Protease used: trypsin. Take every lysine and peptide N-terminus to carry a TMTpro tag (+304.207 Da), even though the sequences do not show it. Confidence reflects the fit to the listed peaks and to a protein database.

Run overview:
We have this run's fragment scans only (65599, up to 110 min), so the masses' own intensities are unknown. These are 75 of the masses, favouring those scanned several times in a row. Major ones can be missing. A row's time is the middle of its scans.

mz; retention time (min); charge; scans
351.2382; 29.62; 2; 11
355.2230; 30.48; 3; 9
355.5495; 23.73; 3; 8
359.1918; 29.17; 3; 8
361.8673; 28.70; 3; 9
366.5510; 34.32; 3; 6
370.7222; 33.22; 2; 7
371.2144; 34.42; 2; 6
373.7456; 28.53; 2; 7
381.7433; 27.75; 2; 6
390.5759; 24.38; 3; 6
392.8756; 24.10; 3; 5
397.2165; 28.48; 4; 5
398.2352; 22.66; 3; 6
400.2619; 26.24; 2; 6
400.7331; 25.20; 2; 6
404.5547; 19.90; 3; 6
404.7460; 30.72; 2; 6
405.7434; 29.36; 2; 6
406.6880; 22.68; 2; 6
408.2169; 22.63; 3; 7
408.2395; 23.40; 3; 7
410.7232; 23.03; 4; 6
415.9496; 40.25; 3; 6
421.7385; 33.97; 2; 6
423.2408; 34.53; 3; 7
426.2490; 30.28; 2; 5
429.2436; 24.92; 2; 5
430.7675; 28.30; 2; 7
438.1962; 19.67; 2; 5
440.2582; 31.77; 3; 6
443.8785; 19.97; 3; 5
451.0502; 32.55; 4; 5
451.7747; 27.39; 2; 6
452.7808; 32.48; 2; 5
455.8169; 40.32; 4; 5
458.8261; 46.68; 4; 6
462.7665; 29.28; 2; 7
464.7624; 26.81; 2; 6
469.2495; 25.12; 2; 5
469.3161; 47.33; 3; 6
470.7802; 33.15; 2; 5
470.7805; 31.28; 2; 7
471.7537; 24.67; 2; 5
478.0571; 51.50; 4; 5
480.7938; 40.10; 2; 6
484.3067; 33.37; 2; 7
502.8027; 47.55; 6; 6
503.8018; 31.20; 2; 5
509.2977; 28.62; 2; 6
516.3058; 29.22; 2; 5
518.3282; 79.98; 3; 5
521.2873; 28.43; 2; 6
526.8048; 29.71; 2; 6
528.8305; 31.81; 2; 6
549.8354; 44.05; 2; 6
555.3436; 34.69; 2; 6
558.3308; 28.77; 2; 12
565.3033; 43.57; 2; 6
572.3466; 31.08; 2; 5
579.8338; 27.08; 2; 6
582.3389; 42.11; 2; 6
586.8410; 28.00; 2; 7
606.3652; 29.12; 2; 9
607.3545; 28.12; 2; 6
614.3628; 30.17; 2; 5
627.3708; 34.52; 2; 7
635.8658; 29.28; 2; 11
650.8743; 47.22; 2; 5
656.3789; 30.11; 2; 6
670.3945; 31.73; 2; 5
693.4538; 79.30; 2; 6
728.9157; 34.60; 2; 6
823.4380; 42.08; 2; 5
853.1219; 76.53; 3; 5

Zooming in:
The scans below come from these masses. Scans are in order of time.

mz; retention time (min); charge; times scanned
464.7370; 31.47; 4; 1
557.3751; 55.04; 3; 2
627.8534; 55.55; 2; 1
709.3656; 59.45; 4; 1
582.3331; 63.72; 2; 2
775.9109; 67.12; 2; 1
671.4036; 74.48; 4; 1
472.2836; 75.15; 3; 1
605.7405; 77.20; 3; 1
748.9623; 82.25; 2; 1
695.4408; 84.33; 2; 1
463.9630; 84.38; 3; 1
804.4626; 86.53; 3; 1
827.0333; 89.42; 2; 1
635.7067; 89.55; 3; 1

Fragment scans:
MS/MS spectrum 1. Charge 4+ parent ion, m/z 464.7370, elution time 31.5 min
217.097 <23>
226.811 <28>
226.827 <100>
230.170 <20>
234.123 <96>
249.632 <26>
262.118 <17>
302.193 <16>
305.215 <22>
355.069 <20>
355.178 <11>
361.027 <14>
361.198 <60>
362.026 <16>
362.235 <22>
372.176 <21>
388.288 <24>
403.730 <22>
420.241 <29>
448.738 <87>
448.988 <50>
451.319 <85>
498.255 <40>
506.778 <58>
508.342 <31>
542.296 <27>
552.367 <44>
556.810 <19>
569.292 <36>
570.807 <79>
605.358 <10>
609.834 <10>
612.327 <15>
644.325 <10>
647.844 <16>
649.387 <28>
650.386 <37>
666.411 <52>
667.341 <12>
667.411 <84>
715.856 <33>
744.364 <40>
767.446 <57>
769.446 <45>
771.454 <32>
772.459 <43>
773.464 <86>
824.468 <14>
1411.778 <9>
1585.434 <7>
Call: GPNRPGEAGM[Oxidation]AHWR (99%)
Peak identities: 249.632 [y3²⁺], 305.215 [whole tag], 361.198 [y2], 362.235 [b1], 448.738 [precursor-CH4SO⁴⁺], 448.988 [precursor-CH4SO⁴⁺+i], 498.255 [y3], 506.778 [b7²⁺], 542.296 [b8²⁺], 569.292 [y4], 570.807 [b9²⁺], 644.325 [b10²⁺]

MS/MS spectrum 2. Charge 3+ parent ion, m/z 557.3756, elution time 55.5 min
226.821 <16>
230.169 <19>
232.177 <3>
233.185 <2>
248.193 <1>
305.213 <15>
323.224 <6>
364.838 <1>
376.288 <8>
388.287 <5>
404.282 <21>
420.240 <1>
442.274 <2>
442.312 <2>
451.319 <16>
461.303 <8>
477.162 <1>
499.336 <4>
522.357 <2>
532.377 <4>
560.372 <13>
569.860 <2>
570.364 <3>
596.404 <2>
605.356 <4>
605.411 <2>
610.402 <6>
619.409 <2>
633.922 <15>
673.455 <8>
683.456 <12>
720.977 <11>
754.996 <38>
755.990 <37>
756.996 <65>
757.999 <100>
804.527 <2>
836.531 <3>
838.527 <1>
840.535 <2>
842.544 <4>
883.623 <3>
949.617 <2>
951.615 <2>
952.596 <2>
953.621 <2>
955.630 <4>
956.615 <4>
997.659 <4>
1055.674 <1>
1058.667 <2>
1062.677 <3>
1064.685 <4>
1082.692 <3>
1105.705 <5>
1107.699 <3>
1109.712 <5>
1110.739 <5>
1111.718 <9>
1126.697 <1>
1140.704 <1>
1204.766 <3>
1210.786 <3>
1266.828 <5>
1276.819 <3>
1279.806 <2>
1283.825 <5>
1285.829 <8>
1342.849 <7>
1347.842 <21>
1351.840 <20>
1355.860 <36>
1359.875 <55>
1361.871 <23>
Call: VGVLNKK (99%)
Peak identities: 305.213 [whole tag], 376.288 [a1], 404.282 [b1], 442.312 [y2²⁺], 451.319 [y1], 461.303 [b2], 499.336 [y3²⁺], 532.377 [a3], 560.372 [b3], 605.411 [y5²⁺], 610.402 [b6²⁺], 633.922 [y6²⁺], 673.455 [b4], 883.623 [y2], 997.659 [y3], 1110.739 [y4], 1266.828 [y6]

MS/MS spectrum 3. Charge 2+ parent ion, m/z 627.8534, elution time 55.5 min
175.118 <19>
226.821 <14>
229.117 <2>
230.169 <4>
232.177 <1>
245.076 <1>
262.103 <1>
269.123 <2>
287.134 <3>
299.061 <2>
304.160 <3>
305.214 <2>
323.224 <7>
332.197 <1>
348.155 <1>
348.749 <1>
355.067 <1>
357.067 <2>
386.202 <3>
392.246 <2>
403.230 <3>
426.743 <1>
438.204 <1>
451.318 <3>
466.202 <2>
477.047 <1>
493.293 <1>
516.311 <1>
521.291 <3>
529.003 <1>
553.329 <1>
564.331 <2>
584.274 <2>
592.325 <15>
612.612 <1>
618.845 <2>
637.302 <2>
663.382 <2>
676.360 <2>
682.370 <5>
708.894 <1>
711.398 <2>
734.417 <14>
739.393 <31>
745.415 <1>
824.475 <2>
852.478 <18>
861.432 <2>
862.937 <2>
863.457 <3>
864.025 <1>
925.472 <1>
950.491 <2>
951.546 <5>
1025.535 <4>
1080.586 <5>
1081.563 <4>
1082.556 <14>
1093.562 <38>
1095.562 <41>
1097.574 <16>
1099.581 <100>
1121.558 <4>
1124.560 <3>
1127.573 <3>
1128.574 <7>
Call: SEAFIVER (99%)
Peak identities: 175.118 [y1], 287.134 [y2-NH3], 304.160 [y2], 305.214 [whole tag], 332.197 [y5²⁺], 348.155 [internal-EAF], 386.202 [y3-NH3], 392.246 [b1], 403.230 [y3], 493.293 [a2], 516.311 [y4], 521.291 [b2], 564.331 [a3], 592.325 [b3], 618.845 [precursor-H2O²⁺], 663.382 [y5], 711.398 [a4], 734.417 [y6], 739.393 [b4], 852.478 [b5], 863.457 [y7], 951.546 [b6], 1080.586 [b7]

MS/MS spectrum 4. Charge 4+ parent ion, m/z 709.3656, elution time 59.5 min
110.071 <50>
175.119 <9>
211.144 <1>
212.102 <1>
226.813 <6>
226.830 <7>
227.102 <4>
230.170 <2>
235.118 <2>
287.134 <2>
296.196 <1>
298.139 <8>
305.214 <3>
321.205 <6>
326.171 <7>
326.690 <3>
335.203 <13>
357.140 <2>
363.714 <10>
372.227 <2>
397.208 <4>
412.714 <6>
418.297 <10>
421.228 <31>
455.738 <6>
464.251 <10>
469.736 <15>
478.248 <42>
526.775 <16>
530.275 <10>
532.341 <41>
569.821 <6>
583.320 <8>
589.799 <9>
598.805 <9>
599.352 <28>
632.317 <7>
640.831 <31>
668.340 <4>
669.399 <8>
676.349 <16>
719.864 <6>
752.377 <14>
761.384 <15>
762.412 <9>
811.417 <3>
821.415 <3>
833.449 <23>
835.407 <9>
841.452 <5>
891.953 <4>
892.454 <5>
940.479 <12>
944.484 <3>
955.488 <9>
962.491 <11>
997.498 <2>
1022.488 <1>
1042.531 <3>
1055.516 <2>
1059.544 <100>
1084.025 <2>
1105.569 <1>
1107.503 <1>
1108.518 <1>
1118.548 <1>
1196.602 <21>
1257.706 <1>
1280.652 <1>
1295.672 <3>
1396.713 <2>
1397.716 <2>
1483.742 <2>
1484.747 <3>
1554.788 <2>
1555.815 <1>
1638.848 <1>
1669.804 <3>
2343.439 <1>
Call: INHGDNPLDASTVHPEAYPVVER (99%)
Peak identities: 110.071 [Imm-H], 175.119 [y1], 211.144 [internal-PL], 212.102 [internal-NP], 227.102 [internal-PE], 235.118 [internal-HP], 287.134 [y2-NH3], 296.196 [internal-PVV], 298.139 [internal-PEA], 305.214 [whole tag], 326.171 [internal-PLD], 326.690 [b3-NH3²⁺], 335.203 [b3²⁺], 363.714 [b4²⁺], 397.208 [internal-PLDA], 412.714 [b5-NH3²⁺], 418.297 [b1], 421.228 [b5²⁺], 469.736 [b6-NH3²⁺], 478.248 [b6²⁺], 526.775 [b7²⁺], 530.275 [y9²⁺], 532.341 [b2], 583.320 [b8²⁺], 589.799 [y10-H2O²⁺], 598.805 [y10²⁺], 599.352 [y5], 632.317 [b9-NH3²⁺], 640.831 [b9²⁺], 669.399 [b3], 676.349 [b10²⁺], 719.864 [b11²⁺], 761.384 [b12-H2O²⁺], 762.412 [y6], 811.417 [b20³⁺], 833.449 [y7], 835.407 [y15²⁺], 841.452 [b5], 891.953 [y16²⁺], 892.454 [y16²⁺+i], 940.479 [y17²⁺], 944.484 [y8-H2O], 955.488 [b6], 962.491 [y8], 997.498 [y18²⁺], 1059.544 [y9], 1118.548 [b18²⁺], 1196.602 [y10], 1280.652 [b9], 1295.672 [y11], 1396.713 [y12], 1397.716 [y12+i], 1483.742 [y13], 1484.747 [y13+i], 1554.788 [y14], 1638.848 [b13], 1669.804 [y15]

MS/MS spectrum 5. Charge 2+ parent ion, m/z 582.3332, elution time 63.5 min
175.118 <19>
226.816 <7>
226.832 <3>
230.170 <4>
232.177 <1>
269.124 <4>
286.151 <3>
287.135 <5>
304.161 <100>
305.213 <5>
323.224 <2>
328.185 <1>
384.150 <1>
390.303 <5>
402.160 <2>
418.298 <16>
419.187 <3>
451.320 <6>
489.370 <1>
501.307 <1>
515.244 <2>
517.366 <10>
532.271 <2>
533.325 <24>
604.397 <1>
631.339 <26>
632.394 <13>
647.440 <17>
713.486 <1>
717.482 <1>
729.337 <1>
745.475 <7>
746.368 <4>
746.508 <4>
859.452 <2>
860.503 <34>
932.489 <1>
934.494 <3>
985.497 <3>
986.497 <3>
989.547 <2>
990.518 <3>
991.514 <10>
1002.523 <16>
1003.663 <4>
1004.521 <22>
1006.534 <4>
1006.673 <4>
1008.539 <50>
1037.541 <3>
Call: LDVLDER (99%)
Peak identities: 175.118 [y1], 286.151 [y2-H2O], 287.135 [y2-NH3], 304.161 [y2], 305.213 [whole tag], 328.185 [internal-DVL], 390.303 [a1], 402.160 [y3-NH3], 418.298 [b1], 419.187 [y3], 515.244 [y4-NH3], 532.271 [y4], 533.325 [b2], 604.397 [a3], 631.339 [y5], 632.394 [b3], 717.482 [a4], 729.337 [y6-NH3], 745.475 [b4], 746.368 [y6], 860.503 [b5], 989.547 [b6]

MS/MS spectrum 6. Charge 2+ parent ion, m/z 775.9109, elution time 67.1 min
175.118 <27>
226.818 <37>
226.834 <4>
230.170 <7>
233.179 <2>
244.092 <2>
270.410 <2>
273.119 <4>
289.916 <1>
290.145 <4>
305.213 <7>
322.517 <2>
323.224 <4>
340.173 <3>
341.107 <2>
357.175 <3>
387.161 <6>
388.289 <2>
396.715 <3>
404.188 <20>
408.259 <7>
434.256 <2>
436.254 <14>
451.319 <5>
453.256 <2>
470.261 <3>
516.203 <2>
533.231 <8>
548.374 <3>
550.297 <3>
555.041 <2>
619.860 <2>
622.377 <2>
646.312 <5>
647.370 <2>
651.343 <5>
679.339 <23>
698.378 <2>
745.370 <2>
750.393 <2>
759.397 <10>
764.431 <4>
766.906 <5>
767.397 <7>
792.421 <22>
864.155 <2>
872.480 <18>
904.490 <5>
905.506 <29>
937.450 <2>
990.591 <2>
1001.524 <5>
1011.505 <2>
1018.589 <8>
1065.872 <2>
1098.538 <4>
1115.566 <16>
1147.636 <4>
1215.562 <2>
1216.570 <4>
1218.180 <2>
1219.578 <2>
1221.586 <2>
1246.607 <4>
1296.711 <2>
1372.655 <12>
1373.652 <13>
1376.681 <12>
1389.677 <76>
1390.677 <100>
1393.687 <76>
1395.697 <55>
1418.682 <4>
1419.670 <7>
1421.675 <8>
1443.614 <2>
Call: MNELLIENDR (50%); alternatively MNELLLENDR (50%)
Mass alone cannot separate the I and L versions.
Peak identities (first sequence): 175.118 [y1], 273.119 [y2-NH3], 290.145 [y2], 305.213 [whole tag], 357.175 [internal-NEL], 387.161 [y3-NH3], 404.188 [y3], 408.259 [a1], 436.254 [b1], 470.261 [internal-NELL], 516.203 [y4-NH3], 533.231 [y4], 550.297 [b2], 646.312 [y5], 651.343 [a3], 679.339 [b3], 759.397 [y6], 764.431 [a4], 766.906 [precursor-H2O²⁺], 767.397 [precursor-NH3²⁺], 792.421 [b4], 872.480 [y7], 905.506 [b5], 990.591 [a6], 1001.524 [y8], 1018.589 [b6], 1098.538 [y9-NH3], 1115.566 [y9], 1147.636 [b7]

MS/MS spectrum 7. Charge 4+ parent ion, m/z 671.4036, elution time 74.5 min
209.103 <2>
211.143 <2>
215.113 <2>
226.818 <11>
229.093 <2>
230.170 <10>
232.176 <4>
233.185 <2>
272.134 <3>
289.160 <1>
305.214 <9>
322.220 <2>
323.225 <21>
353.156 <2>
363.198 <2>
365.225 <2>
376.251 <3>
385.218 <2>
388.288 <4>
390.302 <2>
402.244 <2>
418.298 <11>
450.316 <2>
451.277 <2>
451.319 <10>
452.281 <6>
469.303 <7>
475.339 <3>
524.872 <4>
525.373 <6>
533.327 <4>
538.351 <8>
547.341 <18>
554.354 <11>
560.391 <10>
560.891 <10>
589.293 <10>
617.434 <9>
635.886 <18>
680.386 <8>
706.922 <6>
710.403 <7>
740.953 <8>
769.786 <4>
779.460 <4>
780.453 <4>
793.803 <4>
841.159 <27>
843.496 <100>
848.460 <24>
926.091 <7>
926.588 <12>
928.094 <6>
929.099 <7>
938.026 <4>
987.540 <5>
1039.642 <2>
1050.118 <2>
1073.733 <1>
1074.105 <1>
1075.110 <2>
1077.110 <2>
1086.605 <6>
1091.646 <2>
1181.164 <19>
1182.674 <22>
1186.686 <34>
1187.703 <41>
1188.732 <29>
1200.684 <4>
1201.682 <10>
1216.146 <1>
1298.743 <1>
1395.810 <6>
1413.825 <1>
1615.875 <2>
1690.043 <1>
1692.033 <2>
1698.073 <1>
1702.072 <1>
Call: AKEIGYPLVVRPSYVLGGR (99%)
Peak identities: 215.113 [y2-NH3], 272.134 [y3-NH3], 289.160 [y3], 305.214 [whole tag], 376.251 [b1], 385.218 [y4-NH3], 402.244 [y4], 469.303 [b3²⁺], 554.354 [b5²⁺], 635.886 [b6²⁺], 706.922 [y13²⁺], 740.953 [b8²⁺], 769.786 [y18³⁺], 848.460 [y8], 938.026 [y17²⁺], 987.540 [y9-NH3], 1086.605 [y10-NH3], 1091.646 [b14²⁺], 1395.810 [y13-NH3]

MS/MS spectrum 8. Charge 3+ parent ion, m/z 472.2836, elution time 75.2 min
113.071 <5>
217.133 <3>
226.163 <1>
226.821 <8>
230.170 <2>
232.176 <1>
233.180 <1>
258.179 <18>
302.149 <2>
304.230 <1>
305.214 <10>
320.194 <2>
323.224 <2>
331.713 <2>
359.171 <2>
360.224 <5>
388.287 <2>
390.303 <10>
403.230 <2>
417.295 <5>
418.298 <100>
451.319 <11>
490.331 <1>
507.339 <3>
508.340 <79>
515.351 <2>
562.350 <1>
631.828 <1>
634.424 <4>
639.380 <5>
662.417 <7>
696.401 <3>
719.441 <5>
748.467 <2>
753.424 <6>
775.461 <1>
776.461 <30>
Call: LPFGGMGK (99%)
Peak identities: 226.163 [y1²⁺], 302.149 [internal-PFG], 305.214 [whole tag], 320.194 [y3²⁺], 359.171 [internal-PFGG], 390.303 [a1], 418.298 [b1], 451.319 [y1], 490.331 [y2-H2O], 508.340 [y2], 515.351 [b2], 634.424 [a3], 639.380 [y3], 662.417 [b3], 696.401 [y4], 719.441 [b4], 748.467 [a5], 753.424 [y5], 776.461 [b5]

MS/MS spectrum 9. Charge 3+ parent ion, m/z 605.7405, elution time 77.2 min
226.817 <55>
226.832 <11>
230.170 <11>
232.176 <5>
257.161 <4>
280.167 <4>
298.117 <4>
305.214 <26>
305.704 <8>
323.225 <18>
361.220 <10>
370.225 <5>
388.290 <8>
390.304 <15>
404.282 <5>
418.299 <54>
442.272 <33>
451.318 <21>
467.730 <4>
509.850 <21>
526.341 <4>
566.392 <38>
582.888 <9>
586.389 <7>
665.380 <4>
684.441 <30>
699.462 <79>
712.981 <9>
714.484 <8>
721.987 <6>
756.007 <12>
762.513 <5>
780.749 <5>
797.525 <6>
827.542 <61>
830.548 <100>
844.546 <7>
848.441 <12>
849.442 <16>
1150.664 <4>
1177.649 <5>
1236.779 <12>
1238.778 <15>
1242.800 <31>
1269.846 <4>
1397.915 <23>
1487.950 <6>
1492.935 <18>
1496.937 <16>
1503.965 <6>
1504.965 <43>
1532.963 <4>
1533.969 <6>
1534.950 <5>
Call: LPAKLPITVVR (98%)
Peak identities: 257.161 [y2-NH3], 305.214 [whole tag], 390.304 [a1], 418.299 [b1], 509.850 [b4²⁺], 566.392 [b5²⁺], 586.389 [b3], 684.441 [y6], 699.462 [y10²⁺], 712.981 [b8-H2O²⁺], 714.484 [internal-PAKL], 721.987 [b8²⁺], 762.513 [b9-H2O²⁺], 797.525 [y7], 1397.915 [y10]

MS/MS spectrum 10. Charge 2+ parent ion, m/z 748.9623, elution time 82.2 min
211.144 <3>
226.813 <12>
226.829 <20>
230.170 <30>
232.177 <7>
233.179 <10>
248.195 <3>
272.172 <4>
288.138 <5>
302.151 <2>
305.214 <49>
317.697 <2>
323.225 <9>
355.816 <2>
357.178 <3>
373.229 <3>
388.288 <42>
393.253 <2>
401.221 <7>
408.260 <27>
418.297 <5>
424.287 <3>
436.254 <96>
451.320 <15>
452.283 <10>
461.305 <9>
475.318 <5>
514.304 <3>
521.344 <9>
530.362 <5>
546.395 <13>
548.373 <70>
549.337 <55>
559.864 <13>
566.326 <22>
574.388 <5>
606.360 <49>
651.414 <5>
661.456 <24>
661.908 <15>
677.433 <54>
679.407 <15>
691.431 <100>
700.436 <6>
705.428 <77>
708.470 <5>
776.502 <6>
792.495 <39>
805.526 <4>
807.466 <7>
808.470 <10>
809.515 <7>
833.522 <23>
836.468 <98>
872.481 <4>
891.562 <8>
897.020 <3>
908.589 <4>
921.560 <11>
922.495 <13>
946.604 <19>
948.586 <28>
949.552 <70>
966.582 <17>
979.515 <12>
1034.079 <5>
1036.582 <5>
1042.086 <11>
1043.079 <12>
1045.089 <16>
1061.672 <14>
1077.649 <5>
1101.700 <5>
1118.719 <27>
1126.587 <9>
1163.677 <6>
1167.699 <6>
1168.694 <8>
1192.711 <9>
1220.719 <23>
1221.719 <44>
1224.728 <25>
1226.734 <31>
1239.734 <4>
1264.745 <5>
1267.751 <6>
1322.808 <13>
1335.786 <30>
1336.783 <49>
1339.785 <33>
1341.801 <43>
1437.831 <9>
Call: MIGVMIKP (99%)
Peak identities: 288.138 [internal-GVM], 305.214 [whole tag], 401.221 [internal-IGVM], 408.260 [a1], 436.254 [b1], 521.344 [a2], 530.362 [y2-H2O], 546.395 [internal-IK], 548.373 [y2], 549.337 [b2], 606.360 [b3], 661.456 [y3], 677.433 [a4], 691.431 [b7²⁺], 705.428 [b4], 776.502 [internal-VMIK], 792.495 [y4], 808.470 [a5], 836.468 [b5], 891.562 [y5], 921.560 [a6], 948.586 [y6], 949.552 [b6], 1061.672 [y7]

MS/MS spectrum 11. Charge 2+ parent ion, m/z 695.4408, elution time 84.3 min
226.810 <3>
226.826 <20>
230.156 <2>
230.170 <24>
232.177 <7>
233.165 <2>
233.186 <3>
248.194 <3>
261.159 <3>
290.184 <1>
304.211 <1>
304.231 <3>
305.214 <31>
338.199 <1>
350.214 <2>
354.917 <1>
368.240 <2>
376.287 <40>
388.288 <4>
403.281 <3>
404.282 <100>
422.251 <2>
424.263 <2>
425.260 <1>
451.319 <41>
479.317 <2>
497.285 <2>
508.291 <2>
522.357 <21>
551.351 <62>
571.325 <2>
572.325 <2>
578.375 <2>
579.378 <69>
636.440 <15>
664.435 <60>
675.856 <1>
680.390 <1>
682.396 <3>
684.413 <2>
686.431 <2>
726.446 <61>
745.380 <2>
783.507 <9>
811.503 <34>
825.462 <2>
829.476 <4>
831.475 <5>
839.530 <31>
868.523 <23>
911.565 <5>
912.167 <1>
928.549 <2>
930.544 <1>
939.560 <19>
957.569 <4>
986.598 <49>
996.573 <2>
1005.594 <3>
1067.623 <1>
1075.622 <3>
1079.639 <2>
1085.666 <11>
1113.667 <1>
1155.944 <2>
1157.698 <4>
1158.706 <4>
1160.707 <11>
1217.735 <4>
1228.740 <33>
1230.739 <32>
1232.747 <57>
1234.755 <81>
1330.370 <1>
Call: VFLFGAK (99%)
Peak identities: 233.165 [internal-FL-CO], 261.159 [internal-FL], 305.214 [whole tag], 376.287 [a1], 404.282 [b1], 451.319 [y1], 522.357 [y2], 551.351 [b2], 579.378 [y3], 636.440 [a3], 664.435 [b3], 686.431 [precursor-H2O²⁺], 726.446 [y4], 783.507 [a4], 811.503 [b4], 839.530 [y5], 868.523 [b5], 911.565 [a6], 939.560 [b6], 986.598 [y6]

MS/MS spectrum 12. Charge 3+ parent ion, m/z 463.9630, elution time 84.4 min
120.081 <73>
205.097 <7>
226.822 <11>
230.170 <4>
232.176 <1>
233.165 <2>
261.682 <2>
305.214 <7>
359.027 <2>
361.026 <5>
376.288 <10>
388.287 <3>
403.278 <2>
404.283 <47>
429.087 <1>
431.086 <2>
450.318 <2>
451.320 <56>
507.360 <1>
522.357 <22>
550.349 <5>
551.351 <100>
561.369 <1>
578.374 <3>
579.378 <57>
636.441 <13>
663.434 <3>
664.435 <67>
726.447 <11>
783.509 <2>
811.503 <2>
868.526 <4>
Same neutral mass as scan 11, in a different charge state and at about the same time. The peaks in common include scan 11's b2, b3, b4, b5, y1, y2, y3 and y4.
Call: VFLFGAK (99%)
Peak identities: 120.081 [Imm-F], 205.097 [internal-FG], 261.682 [y2²⁺], 305.214 [whole tag], 376.288 [a1], 404.283 [b1], 451.320 [y1], 522.357 [y2], 551.351 [b2], 561.369 [y3-H2O], 579.378 [y3], 636.441 [a3], 664.435 [b3], 726.447 [y4], 783.509 [a4], 811.503 [b4], 868.526 [b5]

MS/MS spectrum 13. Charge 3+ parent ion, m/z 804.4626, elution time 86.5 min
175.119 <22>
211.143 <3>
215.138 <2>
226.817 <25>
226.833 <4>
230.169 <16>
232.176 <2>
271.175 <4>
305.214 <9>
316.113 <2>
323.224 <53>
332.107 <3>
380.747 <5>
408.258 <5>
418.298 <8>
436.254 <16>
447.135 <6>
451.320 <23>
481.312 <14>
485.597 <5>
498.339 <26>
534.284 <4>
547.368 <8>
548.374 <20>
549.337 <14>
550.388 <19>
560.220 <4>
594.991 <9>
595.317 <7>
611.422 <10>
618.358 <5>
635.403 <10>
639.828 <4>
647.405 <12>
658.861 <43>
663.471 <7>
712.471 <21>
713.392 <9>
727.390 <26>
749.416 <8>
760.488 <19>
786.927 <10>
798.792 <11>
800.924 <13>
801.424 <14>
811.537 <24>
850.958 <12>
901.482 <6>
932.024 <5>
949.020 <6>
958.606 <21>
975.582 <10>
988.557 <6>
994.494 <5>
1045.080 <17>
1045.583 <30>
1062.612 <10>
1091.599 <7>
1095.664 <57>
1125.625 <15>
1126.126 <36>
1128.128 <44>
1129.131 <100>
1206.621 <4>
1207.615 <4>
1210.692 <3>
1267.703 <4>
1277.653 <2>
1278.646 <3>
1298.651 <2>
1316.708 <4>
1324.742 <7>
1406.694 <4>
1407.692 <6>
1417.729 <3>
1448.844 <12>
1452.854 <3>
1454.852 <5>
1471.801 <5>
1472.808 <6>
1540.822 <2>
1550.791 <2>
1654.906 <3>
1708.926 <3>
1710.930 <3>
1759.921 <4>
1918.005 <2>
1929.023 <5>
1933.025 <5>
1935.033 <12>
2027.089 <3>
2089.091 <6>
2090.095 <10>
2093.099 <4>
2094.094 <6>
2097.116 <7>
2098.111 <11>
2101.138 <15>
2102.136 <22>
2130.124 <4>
Call: QTLLSDEDAELVEIVK isolated at M+1 (80%); alternatively none of these (20%)
Peak identities: 305.214 [whole tag], 451.320 [y1], 550.388 [y2], 647.405 [b3], 663.471 [y3], 760.488 [b4], 1091.599 [b7], 1206.621 [b8], 1207.615 [b8+i], 1277.653 [b9], 1278.646 [b9+i], 1406.694 [b10], 1407.692 [b10+i]

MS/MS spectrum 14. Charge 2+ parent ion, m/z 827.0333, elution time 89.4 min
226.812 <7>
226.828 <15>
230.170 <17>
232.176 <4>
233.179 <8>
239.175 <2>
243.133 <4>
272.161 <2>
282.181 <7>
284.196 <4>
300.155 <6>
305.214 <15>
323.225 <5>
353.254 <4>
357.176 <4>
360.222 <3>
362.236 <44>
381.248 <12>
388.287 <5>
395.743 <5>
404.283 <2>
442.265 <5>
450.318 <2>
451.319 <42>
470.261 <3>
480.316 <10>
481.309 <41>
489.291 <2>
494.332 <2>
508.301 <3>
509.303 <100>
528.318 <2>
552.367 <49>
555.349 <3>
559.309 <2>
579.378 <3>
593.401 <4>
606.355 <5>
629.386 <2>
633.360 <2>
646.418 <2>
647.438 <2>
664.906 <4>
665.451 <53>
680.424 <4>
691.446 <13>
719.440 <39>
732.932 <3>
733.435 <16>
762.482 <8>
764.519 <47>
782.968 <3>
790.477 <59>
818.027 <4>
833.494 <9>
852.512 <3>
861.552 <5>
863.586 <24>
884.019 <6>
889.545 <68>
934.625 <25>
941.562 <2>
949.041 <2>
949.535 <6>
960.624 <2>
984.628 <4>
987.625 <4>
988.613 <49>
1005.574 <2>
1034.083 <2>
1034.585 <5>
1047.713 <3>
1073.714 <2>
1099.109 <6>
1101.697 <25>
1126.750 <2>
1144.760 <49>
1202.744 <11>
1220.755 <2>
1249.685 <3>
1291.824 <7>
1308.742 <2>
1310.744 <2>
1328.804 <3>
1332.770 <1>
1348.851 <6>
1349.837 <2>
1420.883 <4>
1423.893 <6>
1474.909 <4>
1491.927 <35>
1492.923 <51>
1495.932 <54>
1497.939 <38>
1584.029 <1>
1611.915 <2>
Call: GFPLAVVLTK (99%)
Peak identities: 282.181 [internal-PLA], 284.196 [internal-LAV], 305.214 [whole tag], 362.236 [b1], 381.248 [internal-PLAV], 451.319 [y1], 480.316 [internal-PLAVV], 481.309 [a2], 509.303 [b2], 552.367 [y2], 593.401 [internal-PLAVVL], 606.355 [b3], 646.418 [y9²⁺], 647.438 [y3-H2O], 665.451 [y3], 691.446 [a4], 719.440 [b4], 762.482 [a5], 764.519 [y4], 790.477 [b5], 818.027 [precursor-H2O²⁺], 861.552 [a6], 863.586 [y5], 889.545 [b6], 934.625 [y6], 960.624 [a7], 988.613 [b7], 1047.713 [y7], 1101.697 [b8], 1126.750 [y8-H2O], 1144.760 [y8], 1202.744 [b9], 1291.824 [y9]

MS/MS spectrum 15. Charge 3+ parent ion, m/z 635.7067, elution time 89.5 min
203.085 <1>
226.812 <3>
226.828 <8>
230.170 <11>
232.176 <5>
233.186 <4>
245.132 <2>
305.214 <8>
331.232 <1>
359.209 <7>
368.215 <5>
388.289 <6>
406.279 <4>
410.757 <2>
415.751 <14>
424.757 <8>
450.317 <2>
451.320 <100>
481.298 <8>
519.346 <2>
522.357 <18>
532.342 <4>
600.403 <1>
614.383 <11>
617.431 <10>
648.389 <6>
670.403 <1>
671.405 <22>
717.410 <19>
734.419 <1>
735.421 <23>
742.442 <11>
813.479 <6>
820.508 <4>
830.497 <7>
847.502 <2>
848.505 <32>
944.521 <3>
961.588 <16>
Call: TLESILMAAGYK (99%)
Peak identities: 203.085 [internal-MA], 245.132 [internal-LM], 305.214 [whole tag], 451.320 [y1], 519.346 [b2], 614.383 [y2], 648.389 [b3], 671.405 [y3], 717.410 [b4-H2O], 735.421 [b4], 742.442 [y4], 813.479 [y5], 820.508 [a5], 830.497 [b5-H2O], 848.505 [b5], 944.521 [y6], 961.588 [b6]

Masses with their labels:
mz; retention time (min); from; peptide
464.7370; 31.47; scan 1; GPNRPGEAGM[Oxidation]AHWR
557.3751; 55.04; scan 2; VGVLNKK
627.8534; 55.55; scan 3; SEAFIVER
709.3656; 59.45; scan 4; INHGDNPLDASTVHPEAYPVVER
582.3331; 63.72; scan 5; LDVLDER
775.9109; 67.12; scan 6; MNELLIENDR (I or L uncertain)
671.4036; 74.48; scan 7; AKEIGYPLVVRPSYVLGGR
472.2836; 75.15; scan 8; LPFGGMGK
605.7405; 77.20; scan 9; LPAKLPITVVR
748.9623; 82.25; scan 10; MIGVMIKP
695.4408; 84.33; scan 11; VFLFGAK
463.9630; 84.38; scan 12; VFLFGAK
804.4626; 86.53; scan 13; QTLLSDEDAELVEIVK isolated at M+1 (uncertain)
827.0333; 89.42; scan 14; GFPLAVVLTK
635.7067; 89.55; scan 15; TLESILMAAGYK